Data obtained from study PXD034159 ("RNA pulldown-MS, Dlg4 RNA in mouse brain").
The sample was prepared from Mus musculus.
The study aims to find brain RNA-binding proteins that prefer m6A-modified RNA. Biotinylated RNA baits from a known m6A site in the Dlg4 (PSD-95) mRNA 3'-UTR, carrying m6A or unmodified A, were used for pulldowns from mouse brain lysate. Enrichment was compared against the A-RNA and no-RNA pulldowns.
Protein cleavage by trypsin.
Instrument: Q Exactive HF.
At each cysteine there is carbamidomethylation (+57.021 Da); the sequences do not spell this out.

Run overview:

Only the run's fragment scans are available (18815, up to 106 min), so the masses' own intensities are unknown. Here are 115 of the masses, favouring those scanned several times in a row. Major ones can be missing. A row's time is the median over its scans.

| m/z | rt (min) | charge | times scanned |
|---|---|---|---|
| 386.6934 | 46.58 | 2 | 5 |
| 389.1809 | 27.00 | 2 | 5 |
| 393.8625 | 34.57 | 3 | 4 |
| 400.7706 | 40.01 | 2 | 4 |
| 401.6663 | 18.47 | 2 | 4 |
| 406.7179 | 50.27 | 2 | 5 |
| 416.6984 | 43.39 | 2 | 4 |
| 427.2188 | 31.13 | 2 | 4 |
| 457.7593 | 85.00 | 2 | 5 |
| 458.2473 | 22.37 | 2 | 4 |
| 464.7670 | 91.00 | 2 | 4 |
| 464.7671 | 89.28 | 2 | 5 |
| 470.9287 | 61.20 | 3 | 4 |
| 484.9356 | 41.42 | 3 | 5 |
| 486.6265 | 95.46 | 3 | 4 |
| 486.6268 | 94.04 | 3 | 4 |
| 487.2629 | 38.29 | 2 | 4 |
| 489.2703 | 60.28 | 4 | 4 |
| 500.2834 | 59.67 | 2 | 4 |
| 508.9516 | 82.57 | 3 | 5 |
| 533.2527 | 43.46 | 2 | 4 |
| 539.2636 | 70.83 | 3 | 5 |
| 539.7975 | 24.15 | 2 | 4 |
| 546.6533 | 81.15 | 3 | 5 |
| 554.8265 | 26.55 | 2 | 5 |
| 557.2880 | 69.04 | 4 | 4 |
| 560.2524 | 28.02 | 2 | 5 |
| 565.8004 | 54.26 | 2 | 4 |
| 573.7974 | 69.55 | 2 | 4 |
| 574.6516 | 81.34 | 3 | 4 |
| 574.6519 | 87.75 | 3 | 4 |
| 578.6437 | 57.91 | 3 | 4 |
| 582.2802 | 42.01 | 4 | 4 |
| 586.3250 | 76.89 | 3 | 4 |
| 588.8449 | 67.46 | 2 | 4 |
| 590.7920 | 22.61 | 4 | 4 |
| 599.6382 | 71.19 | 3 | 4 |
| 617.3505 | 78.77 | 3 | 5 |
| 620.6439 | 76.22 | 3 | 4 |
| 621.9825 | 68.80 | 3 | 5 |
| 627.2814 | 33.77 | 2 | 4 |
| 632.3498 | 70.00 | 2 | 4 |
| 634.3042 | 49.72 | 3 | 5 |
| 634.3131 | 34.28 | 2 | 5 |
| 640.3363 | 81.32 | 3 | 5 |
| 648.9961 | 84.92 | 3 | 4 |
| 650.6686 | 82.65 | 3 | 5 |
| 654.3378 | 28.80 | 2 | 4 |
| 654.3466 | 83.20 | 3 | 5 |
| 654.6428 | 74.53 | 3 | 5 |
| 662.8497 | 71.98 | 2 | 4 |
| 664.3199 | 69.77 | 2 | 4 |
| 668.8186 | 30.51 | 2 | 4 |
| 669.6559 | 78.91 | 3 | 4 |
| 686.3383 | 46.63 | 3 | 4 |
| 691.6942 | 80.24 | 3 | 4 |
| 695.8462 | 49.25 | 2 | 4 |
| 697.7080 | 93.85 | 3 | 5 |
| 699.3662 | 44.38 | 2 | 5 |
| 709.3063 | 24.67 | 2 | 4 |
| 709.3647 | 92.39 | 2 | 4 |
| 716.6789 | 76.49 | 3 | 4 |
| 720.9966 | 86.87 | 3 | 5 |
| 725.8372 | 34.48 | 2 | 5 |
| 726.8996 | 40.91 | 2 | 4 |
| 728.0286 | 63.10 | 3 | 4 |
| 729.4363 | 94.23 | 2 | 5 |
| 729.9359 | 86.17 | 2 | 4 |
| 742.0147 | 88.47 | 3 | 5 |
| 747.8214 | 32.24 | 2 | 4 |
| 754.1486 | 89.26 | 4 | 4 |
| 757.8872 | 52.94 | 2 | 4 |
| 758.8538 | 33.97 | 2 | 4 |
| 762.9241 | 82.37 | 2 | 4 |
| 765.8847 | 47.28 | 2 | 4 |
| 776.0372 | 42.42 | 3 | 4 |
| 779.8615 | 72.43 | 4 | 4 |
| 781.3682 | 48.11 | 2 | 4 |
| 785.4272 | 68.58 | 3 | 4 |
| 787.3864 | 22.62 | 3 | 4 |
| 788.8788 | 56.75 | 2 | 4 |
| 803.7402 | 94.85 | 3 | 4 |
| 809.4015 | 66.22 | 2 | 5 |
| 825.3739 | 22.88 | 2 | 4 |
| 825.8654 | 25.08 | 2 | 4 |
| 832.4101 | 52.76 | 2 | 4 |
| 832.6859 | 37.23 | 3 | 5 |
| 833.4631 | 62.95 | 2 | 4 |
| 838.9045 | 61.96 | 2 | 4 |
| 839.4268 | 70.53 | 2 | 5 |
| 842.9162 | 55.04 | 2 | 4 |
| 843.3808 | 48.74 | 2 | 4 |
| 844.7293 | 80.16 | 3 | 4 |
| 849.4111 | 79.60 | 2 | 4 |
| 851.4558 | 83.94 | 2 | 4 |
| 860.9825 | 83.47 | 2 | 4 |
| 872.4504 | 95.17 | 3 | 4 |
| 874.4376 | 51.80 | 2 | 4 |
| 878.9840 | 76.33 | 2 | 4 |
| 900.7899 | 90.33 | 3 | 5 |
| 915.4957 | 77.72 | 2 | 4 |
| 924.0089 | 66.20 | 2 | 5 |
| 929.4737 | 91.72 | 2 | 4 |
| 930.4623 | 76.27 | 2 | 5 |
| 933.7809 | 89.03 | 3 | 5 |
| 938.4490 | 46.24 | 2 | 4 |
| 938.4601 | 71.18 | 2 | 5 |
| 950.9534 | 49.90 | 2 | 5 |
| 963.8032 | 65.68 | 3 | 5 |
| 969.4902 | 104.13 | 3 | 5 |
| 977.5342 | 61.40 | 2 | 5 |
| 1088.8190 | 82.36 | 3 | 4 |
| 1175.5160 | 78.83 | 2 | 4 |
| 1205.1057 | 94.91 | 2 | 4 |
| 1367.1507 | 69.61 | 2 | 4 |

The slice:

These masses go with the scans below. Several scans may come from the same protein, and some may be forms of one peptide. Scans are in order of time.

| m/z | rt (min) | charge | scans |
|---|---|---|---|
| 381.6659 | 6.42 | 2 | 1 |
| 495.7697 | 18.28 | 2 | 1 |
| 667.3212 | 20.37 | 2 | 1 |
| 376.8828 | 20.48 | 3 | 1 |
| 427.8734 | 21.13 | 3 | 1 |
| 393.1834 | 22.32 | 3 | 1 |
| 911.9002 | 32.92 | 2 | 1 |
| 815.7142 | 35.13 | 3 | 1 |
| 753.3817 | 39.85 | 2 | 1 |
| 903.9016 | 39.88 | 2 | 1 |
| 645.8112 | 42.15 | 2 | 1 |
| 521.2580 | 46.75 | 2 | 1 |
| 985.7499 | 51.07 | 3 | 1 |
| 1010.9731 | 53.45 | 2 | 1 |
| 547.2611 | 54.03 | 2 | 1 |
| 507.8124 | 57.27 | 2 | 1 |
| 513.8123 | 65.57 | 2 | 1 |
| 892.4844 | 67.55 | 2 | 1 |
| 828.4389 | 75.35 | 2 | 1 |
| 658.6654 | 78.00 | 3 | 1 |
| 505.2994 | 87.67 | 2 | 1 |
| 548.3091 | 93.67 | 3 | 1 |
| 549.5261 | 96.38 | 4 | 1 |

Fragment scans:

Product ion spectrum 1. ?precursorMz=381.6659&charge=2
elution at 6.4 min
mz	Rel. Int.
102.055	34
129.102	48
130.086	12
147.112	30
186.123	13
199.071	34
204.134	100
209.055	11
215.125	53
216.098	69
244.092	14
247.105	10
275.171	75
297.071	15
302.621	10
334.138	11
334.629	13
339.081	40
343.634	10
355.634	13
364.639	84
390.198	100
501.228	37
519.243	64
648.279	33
Candidate sequences: {"NEEDAGK": "very high"}
Fragment assignments: 102.055: immonium E | 129.102: y1-H2O | 130.086: y1-NH3 | 147.112: y1 | 186.123: y2-H2O | 204.134: y2 | 216.098: a2 | 244.092: b2 | 275.171: y3 | 390.198: y4 | 501.228: y5-H2O | 519.243: y5 | 648.279: y6

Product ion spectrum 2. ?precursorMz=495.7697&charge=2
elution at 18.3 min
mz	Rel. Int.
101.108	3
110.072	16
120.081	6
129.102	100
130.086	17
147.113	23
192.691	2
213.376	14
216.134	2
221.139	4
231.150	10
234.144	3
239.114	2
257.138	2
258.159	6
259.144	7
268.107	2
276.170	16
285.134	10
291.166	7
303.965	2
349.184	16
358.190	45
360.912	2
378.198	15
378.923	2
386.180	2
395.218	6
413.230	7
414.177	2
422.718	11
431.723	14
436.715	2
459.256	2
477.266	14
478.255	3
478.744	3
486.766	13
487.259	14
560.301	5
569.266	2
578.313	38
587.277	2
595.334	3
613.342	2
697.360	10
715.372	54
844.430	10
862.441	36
Candidate sequences: {"KFHTVSGSK": "very high"}
Fragment assignments: 101.108: a1 | 110.072: immonium H | 120.081: immonium F | 129.102: y1-H2O | 130.086: y1-NH3 | 147.113: y1 | 216.134: y2-H2O | 234.144: y2 | 239.114: int HT | 257.138: int FH-CO | 258.159: b2-H2O | 259.144: b2-NH3 | 276.170: b2 | 285.134: int FH | 291.166: y3 | 349.184: y7-H2O^2 | 358.190: y7^2 | 378.198: y4 | 386.180: int FHT | 395.218: b3-H2O | 413.230: b3 | 422.718: b8^2 | 431.723: y8^2 | 459.256: y5-H2O | 477.266: y5 | 486.766: parent-H2O^2 | 487.259: parent-NH3^2 | 560.301: y6-H2O | 578.313: y6 | 595.334: b5-H2O | 613.342: b5 | 697.360: y7-H2O | 715.372: y7 | 844.430: b8 | 862.441: y8

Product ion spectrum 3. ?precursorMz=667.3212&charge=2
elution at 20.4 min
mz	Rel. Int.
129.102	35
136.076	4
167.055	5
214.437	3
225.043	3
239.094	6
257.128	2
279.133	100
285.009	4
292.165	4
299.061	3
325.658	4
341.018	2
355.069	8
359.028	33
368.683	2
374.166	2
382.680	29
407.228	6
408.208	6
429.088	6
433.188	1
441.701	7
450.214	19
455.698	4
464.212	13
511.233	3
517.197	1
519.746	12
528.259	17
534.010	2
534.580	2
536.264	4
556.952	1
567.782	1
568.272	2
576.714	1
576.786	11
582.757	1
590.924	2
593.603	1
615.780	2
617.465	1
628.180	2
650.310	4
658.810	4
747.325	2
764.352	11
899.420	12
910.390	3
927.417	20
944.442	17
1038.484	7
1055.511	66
Candidate sequences: {"RGGHQNNYKPY": "very high"}
Fragment assignments: 136.076: immonium Y | 279.133: y2 | 292.165: int YK | 325.658: b6^2 | 374.166: b7-NH3^2 | 382.680: b7^2 | 407.228: y3 | 408.208: b4 | 455.698: b8-NH3^2 | 464.212: b8^2 | 519.746: b9-NH3^2 | 528.259: b9^2 | 536.264: b5 | 567.782: b10-H2O^2 | 568.272: b10-NH3^2 | 576.786: b10^2 | 650.310: b6 | 658.810: parent-NH3^2 | 747.325: b7-NH3 | 764.352: b7 | 899.420: a8 | 910.390: b8-NH3 | 927.417: b8 | 1038.484: b9-NH3 | 1055.511: b9

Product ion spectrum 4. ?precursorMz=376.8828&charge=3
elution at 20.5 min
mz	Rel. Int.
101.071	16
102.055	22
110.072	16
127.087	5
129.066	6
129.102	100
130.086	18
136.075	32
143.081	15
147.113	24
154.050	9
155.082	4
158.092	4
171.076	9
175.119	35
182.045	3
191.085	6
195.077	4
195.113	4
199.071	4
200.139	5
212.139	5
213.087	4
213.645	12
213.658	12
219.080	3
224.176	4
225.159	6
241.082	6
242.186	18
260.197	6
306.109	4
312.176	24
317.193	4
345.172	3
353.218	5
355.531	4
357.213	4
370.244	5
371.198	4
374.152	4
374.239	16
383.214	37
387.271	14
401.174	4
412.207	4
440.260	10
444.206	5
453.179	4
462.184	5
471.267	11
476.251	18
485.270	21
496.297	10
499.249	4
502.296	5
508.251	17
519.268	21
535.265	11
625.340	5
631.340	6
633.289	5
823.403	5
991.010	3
Candidate sequences: {"KLQQEQNLK": "very high"}
Fragment assignments: 101.071: immonium Q | 102.055: immonium E | 129.102: y1-H2O | 130.086: y1-NH3 | 147.113: y1 | 224.176: b2-H2O | 225.159: b2-NH3 | 242.186: b2 | 260.197: y2 | 353.218: b3-NH3 | 357.213: y3-NH3 | 370.244: b3 | 371.198: y6-H2O^2 | 374.239: y3 | 485.270: y4-NH3 | 502.296: y4 | 631.340: y5

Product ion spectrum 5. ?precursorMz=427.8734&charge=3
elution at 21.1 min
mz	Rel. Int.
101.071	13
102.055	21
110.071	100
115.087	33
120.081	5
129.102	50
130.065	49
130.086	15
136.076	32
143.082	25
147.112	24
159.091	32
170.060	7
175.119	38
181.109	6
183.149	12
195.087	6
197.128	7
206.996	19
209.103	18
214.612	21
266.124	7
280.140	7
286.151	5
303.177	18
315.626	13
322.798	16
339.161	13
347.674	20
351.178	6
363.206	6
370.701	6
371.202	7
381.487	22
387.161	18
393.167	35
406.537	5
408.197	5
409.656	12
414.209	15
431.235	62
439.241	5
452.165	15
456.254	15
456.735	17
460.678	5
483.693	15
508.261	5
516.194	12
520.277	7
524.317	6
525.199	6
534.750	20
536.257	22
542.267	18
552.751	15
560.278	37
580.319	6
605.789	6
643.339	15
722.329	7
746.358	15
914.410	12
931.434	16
Candidate sequences: {"AAAHGQWEQQR": "very high"}
Fragment assignments: 101.071: immonium Q | 102.055: immonium E | 110.071: immonium H | 115.087: a2 | 143.082: b2 | 159.091: immonium W | 175.119: y1 | 181.109: int AH-CO | 195.087: int HG | 209.103: int AH | 266.124: int AHG | 280.140: int AAH | 286.151: y2-NH3 | 303.177: y2 | 351.178: b4 | 408.197: b5 | 414.209: y3-NH3 | 431.235: y3 | 508.261: a6 | 534.750: y8^2 | 536.257: b6 | 542.267: y4-H2O | 560.278: y4 | 605.789: y10^2 | 722.329: b7 | 746.358: y5 | 914.410: y7-NH3 | 931.434: y7

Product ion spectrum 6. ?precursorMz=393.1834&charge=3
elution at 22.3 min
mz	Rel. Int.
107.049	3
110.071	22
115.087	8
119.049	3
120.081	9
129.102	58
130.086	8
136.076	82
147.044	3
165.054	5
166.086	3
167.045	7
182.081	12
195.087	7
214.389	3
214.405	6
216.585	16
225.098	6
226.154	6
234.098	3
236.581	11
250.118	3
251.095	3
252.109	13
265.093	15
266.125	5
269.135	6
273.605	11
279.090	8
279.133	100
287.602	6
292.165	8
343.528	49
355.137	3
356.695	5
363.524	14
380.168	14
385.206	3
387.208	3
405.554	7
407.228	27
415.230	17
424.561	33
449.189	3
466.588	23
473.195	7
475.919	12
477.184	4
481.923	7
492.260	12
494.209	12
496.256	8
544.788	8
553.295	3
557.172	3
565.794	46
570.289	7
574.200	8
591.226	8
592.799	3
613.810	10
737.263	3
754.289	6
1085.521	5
Against scan 3, this peptide measures about 156.10 Da lighter. Shared peaks include scan 3's y2 and y3. Moved by the same mass: that scan's b4 to 252.109 (b3 here), b5 to 380.168 (b4 here), b6 to 494.209 (b5 here).
Candidate sequences: {"GGHQNNYKPY": "very high"}
Fragment assignments: 110.071: immonium H | 136.076: immonium Y | 182.081: y1 | 234.098: b3-H2O | 252.109: b3 | 279.133: y2 | 380.168: b4 | 407.228: y3 | 477.184: b5-NH3 | 494.209: b5 | 570.289: y4 | 591.226: b6-NH3 | 754.289: b7-NH3

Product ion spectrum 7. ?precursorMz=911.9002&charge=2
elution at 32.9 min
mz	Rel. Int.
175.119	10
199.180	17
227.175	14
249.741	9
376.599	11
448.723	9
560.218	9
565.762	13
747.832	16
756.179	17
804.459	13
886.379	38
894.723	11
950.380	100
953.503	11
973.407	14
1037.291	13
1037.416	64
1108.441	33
Candidate sequences: {"ILTEEEASPQCQM[Oxidation]DR": "high"}
Fragment assignments: 175.119: y1 | 199.180: a2 | 227.175: b2 | 886.379: y7-CH4SO | 950.380: y7 | 1037.416: y8 | 1108.441: y9

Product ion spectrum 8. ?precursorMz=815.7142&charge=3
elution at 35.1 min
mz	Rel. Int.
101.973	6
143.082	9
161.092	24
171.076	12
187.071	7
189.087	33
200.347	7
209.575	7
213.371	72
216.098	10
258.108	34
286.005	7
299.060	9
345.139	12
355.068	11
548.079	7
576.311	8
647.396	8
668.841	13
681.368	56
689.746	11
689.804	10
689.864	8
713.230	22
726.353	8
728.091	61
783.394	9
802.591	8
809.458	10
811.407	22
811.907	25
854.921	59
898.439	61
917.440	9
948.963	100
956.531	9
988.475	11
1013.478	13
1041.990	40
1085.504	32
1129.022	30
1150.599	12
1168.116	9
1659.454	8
Candidate sequences: {"STSSGETSSGLDADGHFKPSPQPR": "very high"}
Fragment assignments: 161.092: a2 | 171.076: b2-H2O | 187.071: int GE | 189.087: b2 | 258.108: b3-H2O | 345.139: b4-H2O | 668.841: y12^2 | 681.368: y6 | 726.353: y13^2 | 809.458: y7 | 811.407: y15^2 | 811.907: y15^2 iso1 | 854.921: y16^2 | 898.439: y17^2 | 948.963: y18^2 | 956.531: y8 | 1013.478: y19^2 | 1041.990: y20^2 | 1085.504: y21^2 | 1129.022: y22^2 | 1150.599: y10

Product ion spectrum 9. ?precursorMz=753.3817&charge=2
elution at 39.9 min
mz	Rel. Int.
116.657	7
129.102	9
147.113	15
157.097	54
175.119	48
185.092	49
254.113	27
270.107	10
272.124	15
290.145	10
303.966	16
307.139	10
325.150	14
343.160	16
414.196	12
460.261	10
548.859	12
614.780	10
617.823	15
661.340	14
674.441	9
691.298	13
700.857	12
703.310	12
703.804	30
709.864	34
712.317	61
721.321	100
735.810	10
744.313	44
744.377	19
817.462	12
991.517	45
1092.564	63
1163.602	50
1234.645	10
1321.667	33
Candidate sequences: {"SPSAATSSHYLGSLK": "very high"}
Fragment assignments: 129.102: y1-H2O | 147.113: y1 | 157.097: a2 | 185.092: b2 | 254.113: b3-H2O | 272.124: b3 | 325.150: b4-H2O | 343.160: b4 | 414.196: b5 | 614.780: b13-H2O^2 | 617.823: y12^2 | 661.340: y13^2 | 700.857: y14-H2O^2 | 709.864: y14^2 | 744.377: parent-H2O^2 | 817.462: y7 | 991.517: y9 | 1092.564: y10 | 1163.602: y11 | 1234.645: y12 | 1321.667: y13

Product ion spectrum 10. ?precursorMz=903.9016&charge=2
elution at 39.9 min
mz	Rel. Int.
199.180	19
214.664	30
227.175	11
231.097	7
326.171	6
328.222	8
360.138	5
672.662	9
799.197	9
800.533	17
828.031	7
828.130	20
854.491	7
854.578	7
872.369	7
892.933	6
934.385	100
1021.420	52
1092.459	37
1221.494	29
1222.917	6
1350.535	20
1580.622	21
Relative to scan 7, this peptide measures about 16.00 Da lighter. The peaks in common include that scan's b2. Moved by the same mass: that scan's y7 to 934.385, y8 to 1021.420, y9 to 1092.459.
Candidate sequences: {"ILTEEEASPQCQMDR": "very high"}
Fragment assignments: 199.180: a2 | 227.175: b2 | 231.097: int TE | 328.222: b3 | 360.138: int TEE | 934.385: y7 | 1021.420: y8 | 1092.459: y9 | 1221.494: y10 | 1350.535: y11 | 1580.622: y13

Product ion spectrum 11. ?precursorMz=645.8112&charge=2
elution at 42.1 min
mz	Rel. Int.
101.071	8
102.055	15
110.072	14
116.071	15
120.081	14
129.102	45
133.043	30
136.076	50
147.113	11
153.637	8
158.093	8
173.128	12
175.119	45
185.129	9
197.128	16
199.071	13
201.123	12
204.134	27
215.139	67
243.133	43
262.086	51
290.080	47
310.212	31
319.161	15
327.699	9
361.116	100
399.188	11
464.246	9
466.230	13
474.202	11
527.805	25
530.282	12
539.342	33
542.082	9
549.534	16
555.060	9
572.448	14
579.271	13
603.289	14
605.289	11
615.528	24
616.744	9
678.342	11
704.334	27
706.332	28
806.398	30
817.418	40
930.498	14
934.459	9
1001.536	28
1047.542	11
Candidate sequences: {"CEAIITHFN[Deamidated]GK": "very high"}
Fragment assignments: 102.055: immonium E | 110.072: immonium H | 120.081: immonium F | 129.102: y1-H2O | 133.043: a1 | 147.113: y1 | 204.134: y2 | 262.086: a2 | 290.080: b2 | 319.161: y3 | 361.116: b3 | 466.230: y4 | 474.202: b4 | 603.289: y5 | 704.334: y6 | 817.418: y7 | 930.498: y8 | 1001.536: y9

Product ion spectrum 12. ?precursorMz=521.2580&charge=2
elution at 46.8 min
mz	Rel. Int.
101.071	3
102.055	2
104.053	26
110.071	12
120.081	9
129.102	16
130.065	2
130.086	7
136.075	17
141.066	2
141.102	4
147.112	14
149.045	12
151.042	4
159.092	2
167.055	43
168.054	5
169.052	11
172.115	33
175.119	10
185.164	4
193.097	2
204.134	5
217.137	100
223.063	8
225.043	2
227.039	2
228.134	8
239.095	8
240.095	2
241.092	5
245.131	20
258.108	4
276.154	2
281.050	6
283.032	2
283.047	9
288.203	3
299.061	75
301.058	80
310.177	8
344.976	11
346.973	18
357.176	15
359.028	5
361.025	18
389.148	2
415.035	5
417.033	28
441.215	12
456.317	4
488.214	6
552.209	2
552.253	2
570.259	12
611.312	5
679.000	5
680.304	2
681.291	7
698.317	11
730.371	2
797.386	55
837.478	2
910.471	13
Candidate sequences: {"MIVQEMYK": "very high"}
Fragment assignments: 101.071: immonium Q | 102.055: immonium E | 104.053: immonium M | 129.102: y1-H2O | 130.086: y1-NH3 | 136.075: immonium Y | 147.112: y1 | 217.137: a2 | 245.131: b2 | 310.177: y2 | 357.176: int VQE | 389.148: int QEM | 441.215: y3 | 488.214: int VQEM | 552.209: int QEMY | 552.253: y4-H2O | 570.259: y4 | 680.304: y5-H2O | 681.291: y5-NH3 | 698.317: y5 | 797.386: y6 | 910.471: y7

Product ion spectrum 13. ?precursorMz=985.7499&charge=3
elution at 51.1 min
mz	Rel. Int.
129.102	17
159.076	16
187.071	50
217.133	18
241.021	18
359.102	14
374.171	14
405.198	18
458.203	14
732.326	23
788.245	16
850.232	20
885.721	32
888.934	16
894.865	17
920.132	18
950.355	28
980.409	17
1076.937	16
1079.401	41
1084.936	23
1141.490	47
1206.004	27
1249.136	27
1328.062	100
Candidate sequences: {"GENPFEIQDHPQDQQIEGDEEDEEK": "high"}
Fragment assignments: 129.102: y1-H2O | 159.076: a2 | 187.071: b2 | 374.171: int PFE | 405.198: y3 | 894.865: y15^2 | 950.355: y8 | 1079.401: y9 | 1084.936: y18^2 | 1141.490: y19^2 | 1206.004: y20^2 | 1328.062: y22^2

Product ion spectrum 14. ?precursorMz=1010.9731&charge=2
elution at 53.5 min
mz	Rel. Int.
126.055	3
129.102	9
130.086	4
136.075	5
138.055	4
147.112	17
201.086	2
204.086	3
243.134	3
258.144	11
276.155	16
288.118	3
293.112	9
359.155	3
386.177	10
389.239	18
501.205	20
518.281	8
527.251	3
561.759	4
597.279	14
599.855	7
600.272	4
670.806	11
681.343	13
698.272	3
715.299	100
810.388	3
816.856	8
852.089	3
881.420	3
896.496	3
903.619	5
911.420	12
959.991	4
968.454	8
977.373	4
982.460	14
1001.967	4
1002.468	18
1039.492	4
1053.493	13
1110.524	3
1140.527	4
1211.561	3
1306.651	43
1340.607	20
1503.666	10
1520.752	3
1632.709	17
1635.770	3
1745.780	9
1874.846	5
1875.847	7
Candidate sequences: {"RNDDVDPVAASAEYELEK": "very high"}
Fragment assignments: 129.102: y1-H2O | 130.086: y1-NH3 | 136.075: immonium Y | 147.112: y1 | 201.086: int AE | 243.134: int EL | 258.144: y2-H2O | 276.155: y2 | 288.118: int SAE | 293.112: int EY | 359.155: int ASAE | 386.177: b3 | 389.239: y3 | 501.205: b4 | 518.281: y4 | 527.251: b10^2 | 561.759: b11-H2O^2 | 597.279: b12-H2O^2 | 600.272: b5 | 670.806: b13^2 | 681.343: y5 | 698.272: b6-NH3 | 715.299: b6 | 810.388: y6 | 816.856: b15^2 | 881.420: y7 | 911.420: b8 | 968.454: y8 | 982.460: b9 | 1001.967: parent-H2O^2 | 1002.468: parent-NH3^2 | 1039.492: y9 | 1053.493: b10 | 1110.524: y10 | 1140.527: b11 | 1211.561: b12 | 1306.651: y12 | 1340.607: b13 | 1503.666: b14 | 1520.752: y14 | 1632.709: b15 | 1635.770: y15 | 1745.780: b16 | 1874.846: b17 | 1875.847: b17 iso1

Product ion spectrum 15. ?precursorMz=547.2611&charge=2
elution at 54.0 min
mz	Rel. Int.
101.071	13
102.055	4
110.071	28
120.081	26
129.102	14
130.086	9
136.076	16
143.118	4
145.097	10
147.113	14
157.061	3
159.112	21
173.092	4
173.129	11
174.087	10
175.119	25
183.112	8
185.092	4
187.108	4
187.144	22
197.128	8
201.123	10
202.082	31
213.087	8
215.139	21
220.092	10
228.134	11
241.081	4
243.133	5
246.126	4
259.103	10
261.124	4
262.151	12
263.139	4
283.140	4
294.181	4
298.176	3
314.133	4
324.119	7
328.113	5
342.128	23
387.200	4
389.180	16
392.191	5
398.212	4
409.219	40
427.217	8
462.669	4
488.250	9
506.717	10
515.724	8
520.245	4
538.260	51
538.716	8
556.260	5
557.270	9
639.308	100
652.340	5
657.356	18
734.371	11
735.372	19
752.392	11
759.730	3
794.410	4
Candidate sequences: {"[Gln->pyro-Glu]-QETLTEFSR": "very high"}
Fragment assignments: 101.071: immonium Q | 102.055: immonium E | 120.081: immonium F | 175.119: y1 | 187.144: int TL-CO | 197.128: int TL-H2O | 213.087: a2 | 215.139: int TL | 241.081: b2 | 261.124: y4-NH3^2 | 262.151: y2 | 314.133: a3 | 324.119: b3-H2O | 342.128: b3 | 392.191: y3-NH3 | 409.219: y3 | 520.245: y4-H2O | 538.260: y4 | 556.260: b5 | 639.308: y5 | 735.372: y6-NH3 | 752.392: y6

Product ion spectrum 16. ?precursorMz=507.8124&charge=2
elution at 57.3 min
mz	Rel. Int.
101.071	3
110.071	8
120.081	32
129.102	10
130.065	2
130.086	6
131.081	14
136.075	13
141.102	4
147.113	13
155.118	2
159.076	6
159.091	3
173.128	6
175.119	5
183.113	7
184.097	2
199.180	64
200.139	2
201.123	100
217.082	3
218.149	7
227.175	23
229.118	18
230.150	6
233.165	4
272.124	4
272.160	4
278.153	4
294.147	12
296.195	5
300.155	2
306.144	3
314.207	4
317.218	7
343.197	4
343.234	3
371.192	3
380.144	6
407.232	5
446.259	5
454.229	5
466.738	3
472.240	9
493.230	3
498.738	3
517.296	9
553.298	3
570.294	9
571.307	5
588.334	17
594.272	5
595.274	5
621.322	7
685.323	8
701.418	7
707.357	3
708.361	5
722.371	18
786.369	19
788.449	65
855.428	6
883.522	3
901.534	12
Candidate sequences: {"ILSLAAEVAK": "very high"}
Fragment assignments: 129.102: y1-H2O | 130.086: y1-NH3 | 147.113: y1 | 199.180: a2 | 200.139: y2-H2O | 201.123: y2-NH3 | 218.149: y2 | 227.175: b2 | 229.118: int EV | 272.124: int AAE | 272.160: int SLA | 296.195: b3-H2O | 300.155: int AEV | 314.207: b3 | 317.218: y3 | 343.197: int SLAA | 371.192: int AAEV | 446.259: y4 | 517.296: y5 | 571.307: y6-NH3 | 588.334: y6 | 701.418: y7 | 788.449: y8 | 883.522: y9-H2O | 901.534: y9

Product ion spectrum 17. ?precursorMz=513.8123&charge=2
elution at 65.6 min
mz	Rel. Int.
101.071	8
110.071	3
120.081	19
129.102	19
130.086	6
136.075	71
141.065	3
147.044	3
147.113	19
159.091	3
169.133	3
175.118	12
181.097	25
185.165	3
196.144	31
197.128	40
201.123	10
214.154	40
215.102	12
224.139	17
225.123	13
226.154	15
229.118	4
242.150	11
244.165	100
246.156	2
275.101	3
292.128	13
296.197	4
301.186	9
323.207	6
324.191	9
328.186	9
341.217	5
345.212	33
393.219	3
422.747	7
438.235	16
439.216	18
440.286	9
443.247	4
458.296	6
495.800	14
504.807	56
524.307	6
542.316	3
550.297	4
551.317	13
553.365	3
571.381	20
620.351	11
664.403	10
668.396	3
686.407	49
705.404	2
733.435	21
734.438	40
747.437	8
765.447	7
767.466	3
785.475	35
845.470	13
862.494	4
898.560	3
Candidate sequences: {"QLVDLLTPK": "very high"}
Fragment assignments: 101.071: a1 | 129.102: y1-H2O | 130.086: y1-NH3 | 147.113: y1 | 201.123: int DL-CO | 214.154: a2 | 215.102: int VD | 224.139: b2-H2O | 225.123: b2-NH3 | 226.154: y2-H2O | 229.118: int DL | 242.150: b2 | 244.165: y2 | 323.207: b3-H2O | 324.191: b3-NH3 | 328.186: y3-NH3 | 341.217: b3 | 345.212: y3 | 438.235: b4-H2O | 439.216: b4-NH3 | 440.286: y4-H2O | 443.247: int DLLT | 458.296: y4 | 504.807: parent-H2O^2 | 551.317: b5-H2O | 553.365: y5-H2O | 571.381: y5 | 664.403: b6-H2O | 668.396: y6-H2O | 686.407: y6 | 765.447: b7-H2O | 767.466: y7-H2O | 785.475: y7 | 862.494: b8-H2O | 898.560: y8

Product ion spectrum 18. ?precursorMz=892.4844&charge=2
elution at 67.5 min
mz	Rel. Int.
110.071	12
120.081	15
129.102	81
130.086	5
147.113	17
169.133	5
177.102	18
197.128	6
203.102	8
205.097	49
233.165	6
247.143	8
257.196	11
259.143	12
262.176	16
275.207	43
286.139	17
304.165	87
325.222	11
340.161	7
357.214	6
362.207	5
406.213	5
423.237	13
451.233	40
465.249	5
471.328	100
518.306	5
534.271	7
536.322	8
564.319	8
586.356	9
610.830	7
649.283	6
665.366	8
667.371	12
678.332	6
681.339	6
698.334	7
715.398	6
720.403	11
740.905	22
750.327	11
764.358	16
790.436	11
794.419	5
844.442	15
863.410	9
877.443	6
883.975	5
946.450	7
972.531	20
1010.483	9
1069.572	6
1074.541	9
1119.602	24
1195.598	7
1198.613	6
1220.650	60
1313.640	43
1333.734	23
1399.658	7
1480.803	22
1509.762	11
Candidate sequences: {"GFVFITFKEEDPVKK": "very high"}
Fragment assignments: 120.081: immonium F | 129.102: y1-H2O | 130.086: y1-NH3 | 147.113: y1 | 169.133: int PV-CO | 177.102: a2 | 197.128: int PV | 205.097: b2 | 247.143: int FV | 257.196: y2-H2O | 275.207: y2 | 304.165: b3 | 325.222: int PVK | 362.207: int FIT | 423.237: a4 | 451.233: b4 | 471.328: y4 | 536.322: a5 | 564.319: b5 | 586.356: y5 | 610.830: y10^2 | 665.366: b6 | 667.371: y11^2 | 715.398: y6 | 740.905: y12^2 | 790.436: y13^2 | 794.419: b7-H2O | 844.442: y7 | 883.975: parent-NH3^2 | 972.531: y8 | 1069.572: b9 | 1119.602: y9 | 1198.613: b10 | 1220.650: y10 | 1313.640: b11 | 1333.734: y11 | 1480.803: y12 | 1509.762: b13

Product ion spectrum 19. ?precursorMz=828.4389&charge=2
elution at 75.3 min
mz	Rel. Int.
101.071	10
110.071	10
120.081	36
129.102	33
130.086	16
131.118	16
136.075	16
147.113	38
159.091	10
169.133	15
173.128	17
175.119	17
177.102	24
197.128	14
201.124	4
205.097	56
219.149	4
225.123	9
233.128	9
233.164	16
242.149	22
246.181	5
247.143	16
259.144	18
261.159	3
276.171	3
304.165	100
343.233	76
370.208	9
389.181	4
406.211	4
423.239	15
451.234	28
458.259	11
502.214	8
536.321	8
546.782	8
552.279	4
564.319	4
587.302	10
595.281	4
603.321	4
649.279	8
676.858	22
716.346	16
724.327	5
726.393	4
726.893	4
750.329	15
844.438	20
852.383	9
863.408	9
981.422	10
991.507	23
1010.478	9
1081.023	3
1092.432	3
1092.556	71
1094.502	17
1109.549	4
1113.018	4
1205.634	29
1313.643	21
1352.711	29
Against scan 18, the neutral mass is about 128.09 Da lighter. The peaks in common include scan 18's b2, b3, b4, b5, b11 and y1. Shifted by that mass: scan 18's y4 to 343.233 (y3 here), y5 to 458.259 (y4 here), y6 to 587.302 (y5 here), y7 to 716.346 (y6 here), y8 to 844.438 (y7 here).
Candidate sequences: {"GFVFITFKEEDPVK": "very high"}
Fragment assignments: 120.081: immonium F | 129.102: y1-H2O | 130.086: y1-NH3 | 147.113: y1 | 169.133: int PV-CO | 177.102: a2 | 197.128: int PV | 205.097: b2 | 219.149: int FV-CO | 233.164: int FI-CO | 246.181: y2 | 247.143: int FV | 261.159: int FI | 276.171: a3 | 304.165: b3 | 343.233: y3 | 423.239: a4 | 451.234: b4 | 458.259: y4 | 502.214: int KEED | 536.321: a5 | 546.782: y9^2 | 564.319: b5 | 587.302: y5 | 603.321: y10^2 | 676.858: y11^2 | 716.346: y6 | 726.393: y12^2 | 726.893: y12^2 iso1 | 844.438: y7 | 991.507: y8 | 1092.556: y9 | 1205.634: y10 | 1313.643: b11 | 1352.711: y11

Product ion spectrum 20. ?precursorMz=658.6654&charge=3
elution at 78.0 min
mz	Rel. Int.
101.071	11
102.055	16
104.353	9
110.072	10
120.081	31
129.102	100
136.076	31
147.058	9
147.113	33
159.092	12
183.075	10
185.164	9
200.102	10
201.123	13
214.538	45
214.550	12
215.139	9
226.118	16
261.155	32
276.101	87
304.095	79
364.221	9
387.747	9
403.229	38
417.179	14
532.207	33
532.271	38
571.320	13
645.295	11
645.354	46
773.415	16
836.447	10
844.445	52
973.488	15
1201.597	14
Candidate sequences: unknown

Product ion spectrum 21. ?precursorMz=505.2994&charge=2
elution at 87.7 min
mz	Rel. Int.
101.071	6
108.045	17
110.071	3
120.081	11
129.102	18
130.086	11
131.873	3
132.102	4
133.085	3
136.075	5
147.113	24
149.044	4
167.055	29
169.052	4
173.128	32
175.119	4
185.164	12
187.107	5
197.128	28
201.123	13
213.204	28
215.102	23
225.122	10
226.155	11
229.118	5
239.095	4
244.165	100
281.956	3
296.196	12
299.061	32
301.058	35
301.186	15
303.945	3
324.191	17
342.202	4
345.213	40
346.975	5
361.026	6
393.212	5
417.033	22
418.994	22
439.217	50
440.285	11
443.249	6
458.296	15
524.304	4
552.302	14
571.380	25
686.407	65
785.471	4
Compared with scan 17, the neutral mass is about 17.03 Da lighter. Shared peaks include scan 17's y1, y2, y3, y4, y5, y6 and y7. Shifted by that mass: that scan's b2 to 225.122, b3 to 324.191.
Candidate sequences: {"[Gln->pyro-Glu]-QLVDLLTPK": "very high"}
Fragment assignments: 101.071: immonium Q | 129.102: y1-H2O | 130.086: y1-NH3 | 147.113: y1 | 187.107: int VD-CO | 197.128: a2 | 201.123: int DL-CO | 215.102: int VD | 225.122: b2 | 226.155: y2-H2O | 229.118: int DL | 244.165: y2 | 296.196: a3 | 324.191: b3 | 342.202: int DLL | 345.213: y3 | 439.217: b4 | 440.285: y4-H2O | 443.249: int DLLT | 458.296: y4 | 524.304: a5 | 552.302: b5 | 571.380: y5 | 686.407: y6 | 785.471: y7

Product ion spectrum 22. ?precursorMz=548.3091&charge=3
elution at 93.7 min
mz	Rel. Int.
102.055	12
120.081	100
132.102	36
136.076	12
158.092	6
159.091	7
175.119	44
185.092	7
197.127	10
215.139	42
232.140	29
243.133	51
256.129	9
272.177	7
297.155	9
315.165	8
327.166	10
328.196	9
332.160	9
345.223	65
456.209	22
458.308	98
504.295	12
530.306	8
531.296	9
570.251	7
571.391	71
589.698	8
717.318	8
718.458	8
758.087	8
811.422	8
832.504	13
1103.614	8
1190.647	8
Candidate sequences: {"ELLPSAAENFLILGR": "very high"}
Fragment assignments: 102.055: a1 | 120.081: immonium F | 158.092: y1-NH3 | 175.119: y1 | 185.092: int PS | 215.139: a2 | 232.140: y2 | 243.133: b2 | 256.129: int PSA | 327.166: int PSAA | 328.196: y3-NH3 | 345.223: y3 | 456.209: int PSAAE | 458.308: y4 | 570.251: int PSAAEN | 571.391: y5 | 718.458: y6 | 811.422: b8 | 832.504: y7 | 1103.614: y10 | 1190.647: y11

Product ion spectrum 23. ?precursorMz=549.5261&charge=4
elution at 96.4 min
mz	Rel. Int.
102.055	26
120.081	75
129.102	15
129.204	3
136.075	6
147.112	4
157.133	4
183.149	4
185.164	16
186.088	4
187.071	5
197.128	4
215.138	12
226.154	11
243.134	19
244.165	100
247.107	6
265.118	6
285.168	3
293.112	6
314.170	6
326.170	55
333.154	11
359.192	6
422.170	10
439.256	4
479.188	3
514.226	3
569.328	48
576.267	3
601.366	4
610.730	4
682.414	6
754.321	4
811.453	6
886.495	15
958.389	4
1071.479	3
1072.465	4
Candidate sequences: {"EYFGQFGEIEAIELPIDPK": "very high"}
Fragment assignments: 102.055: a1 | 120.081: immonium F | 129.102: y1-H2O | 136.075: immonium Y | 147.112: y1 | 186.088: int GQ | 187.071: int GE | 215.138: int EI-CO | 226.154: y2-H2O | 243.134: int EI | 244.165: y2 | 265.118: a2 | 285.168: y5^2 | 293.112: b2 | 314.170: int IEA | 326.170: int PID | 333.154: int FGQ | 359.192: y3 | 422.170: b3-H2O | 439.256: int LPID | 479.188: b4-H2O | 569.328: y5 | 682.414: y6 | 754.321: b6-H2O | 811.453: y7 | 958.389: b8 | 1071.479: b9

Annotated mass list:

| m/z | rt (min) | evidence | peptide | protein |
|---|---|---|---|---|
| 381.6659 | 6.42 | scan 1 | NEEDAGK | Hnrnpab |
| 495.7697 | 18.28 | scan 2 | KFHTVSGSK | Hnrnpab |
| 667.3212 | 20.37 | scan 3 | RGGHQNNYKPY | Hnrnpab |
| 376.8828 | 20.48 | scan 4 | KLQQEQNLK | Ccdc177 |
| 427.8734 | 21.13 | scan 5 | AAAHGQWEQQR | Ccdc177 |
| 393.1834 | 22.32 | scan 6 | GGHQNNYKPY | Hnrnpab |
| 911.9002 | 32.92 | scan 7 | ILTEEEASPQCQM[Oxidation]DR | Nckipsd |
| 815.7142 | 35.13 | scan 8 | STSSGETSSGLDADGHFKPSPQPR | Map9 |
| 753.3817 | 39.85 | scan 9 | SPSAATSSHYLGSLK | Map9 |
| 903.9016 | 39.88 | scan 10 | ILTEEEASPQCQMDR | Nckipsd |
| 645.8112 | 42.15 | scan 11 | CEAIITHFN[Deamidated]GK | Rbms2 |
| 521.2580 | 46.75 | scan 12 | MIVQEMYK | Nckipsd |
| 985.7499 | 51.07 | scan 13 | GENPFEIQDHPQDQQIEGDEEDEEK | Znf326 |
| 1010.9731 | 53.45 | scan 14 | RNDDVDPVAASAEYELEK | Ppp1r9a |
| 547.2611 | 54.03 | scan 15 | [Gln->pyro-Glu]-QETLTEFSR | Iqcb1 |
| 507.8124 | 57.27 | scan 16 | ILSLAAEVAK | Iqcb1 |
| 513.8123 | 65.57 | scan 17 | QLVDLLTPK | Iqcb1 |
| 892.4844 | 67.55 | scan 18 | GFVFITFKEEDPVKK | Hnrnpab |
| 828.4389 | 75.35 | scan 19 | GFVFITFKEEDPVK | Hnrnpab |
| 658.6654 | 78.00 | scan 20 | unassigned | - |
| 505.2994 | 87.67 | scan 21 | [Gln->pyro-Glu]-QLVDLLTPK | Iqcb1 |
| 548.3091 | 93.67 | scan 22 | ELLPSAAENFLILGR | Iqcb1 |
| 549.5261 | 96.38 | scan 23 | EYFGQFGEIEAIELPIDPK | Hnrnpab |

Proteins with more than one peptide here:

- Scans 1, 2, 3, 6, 18, 19 and 23: 7 peptides of Heterogeneous nuclear ribonucleoprotein A/B (Hnrnpab, Q99020). These scans cover residues 70-76, 177-195, 201-215, 220-228 and 275-285 of its 285 residues.
- Scans 4 and 5: 2 peptides of Coiled-coil domain-containing protein 177 (Ccdc177, Q3UHB8). These scans cover residues 359-369 and 453-461 of its 706 residues.
- Scans 7, 10 and 12: 2 peptides of NCK-interacting protein with SH3 domain (Nckipsd, Q9ESJ4). These scans cover residues 682-704 of its 714 residues.
- Scans 8 and 9: 2 peptides of Microtubule-associated protein 9 (Map9, Q3TRR0). These scans cover residues 158-181 and 389-403 of its 646 residues.
- Scans 15, 16, 17, 21 and 22: 4 peptides of IQ calmodulin-binding motif-containing protein 1 (Iqcb1, Q8BP00). These scans cover residues 10-19, 106-120, 264-272 and 276-284 of its 598 residues.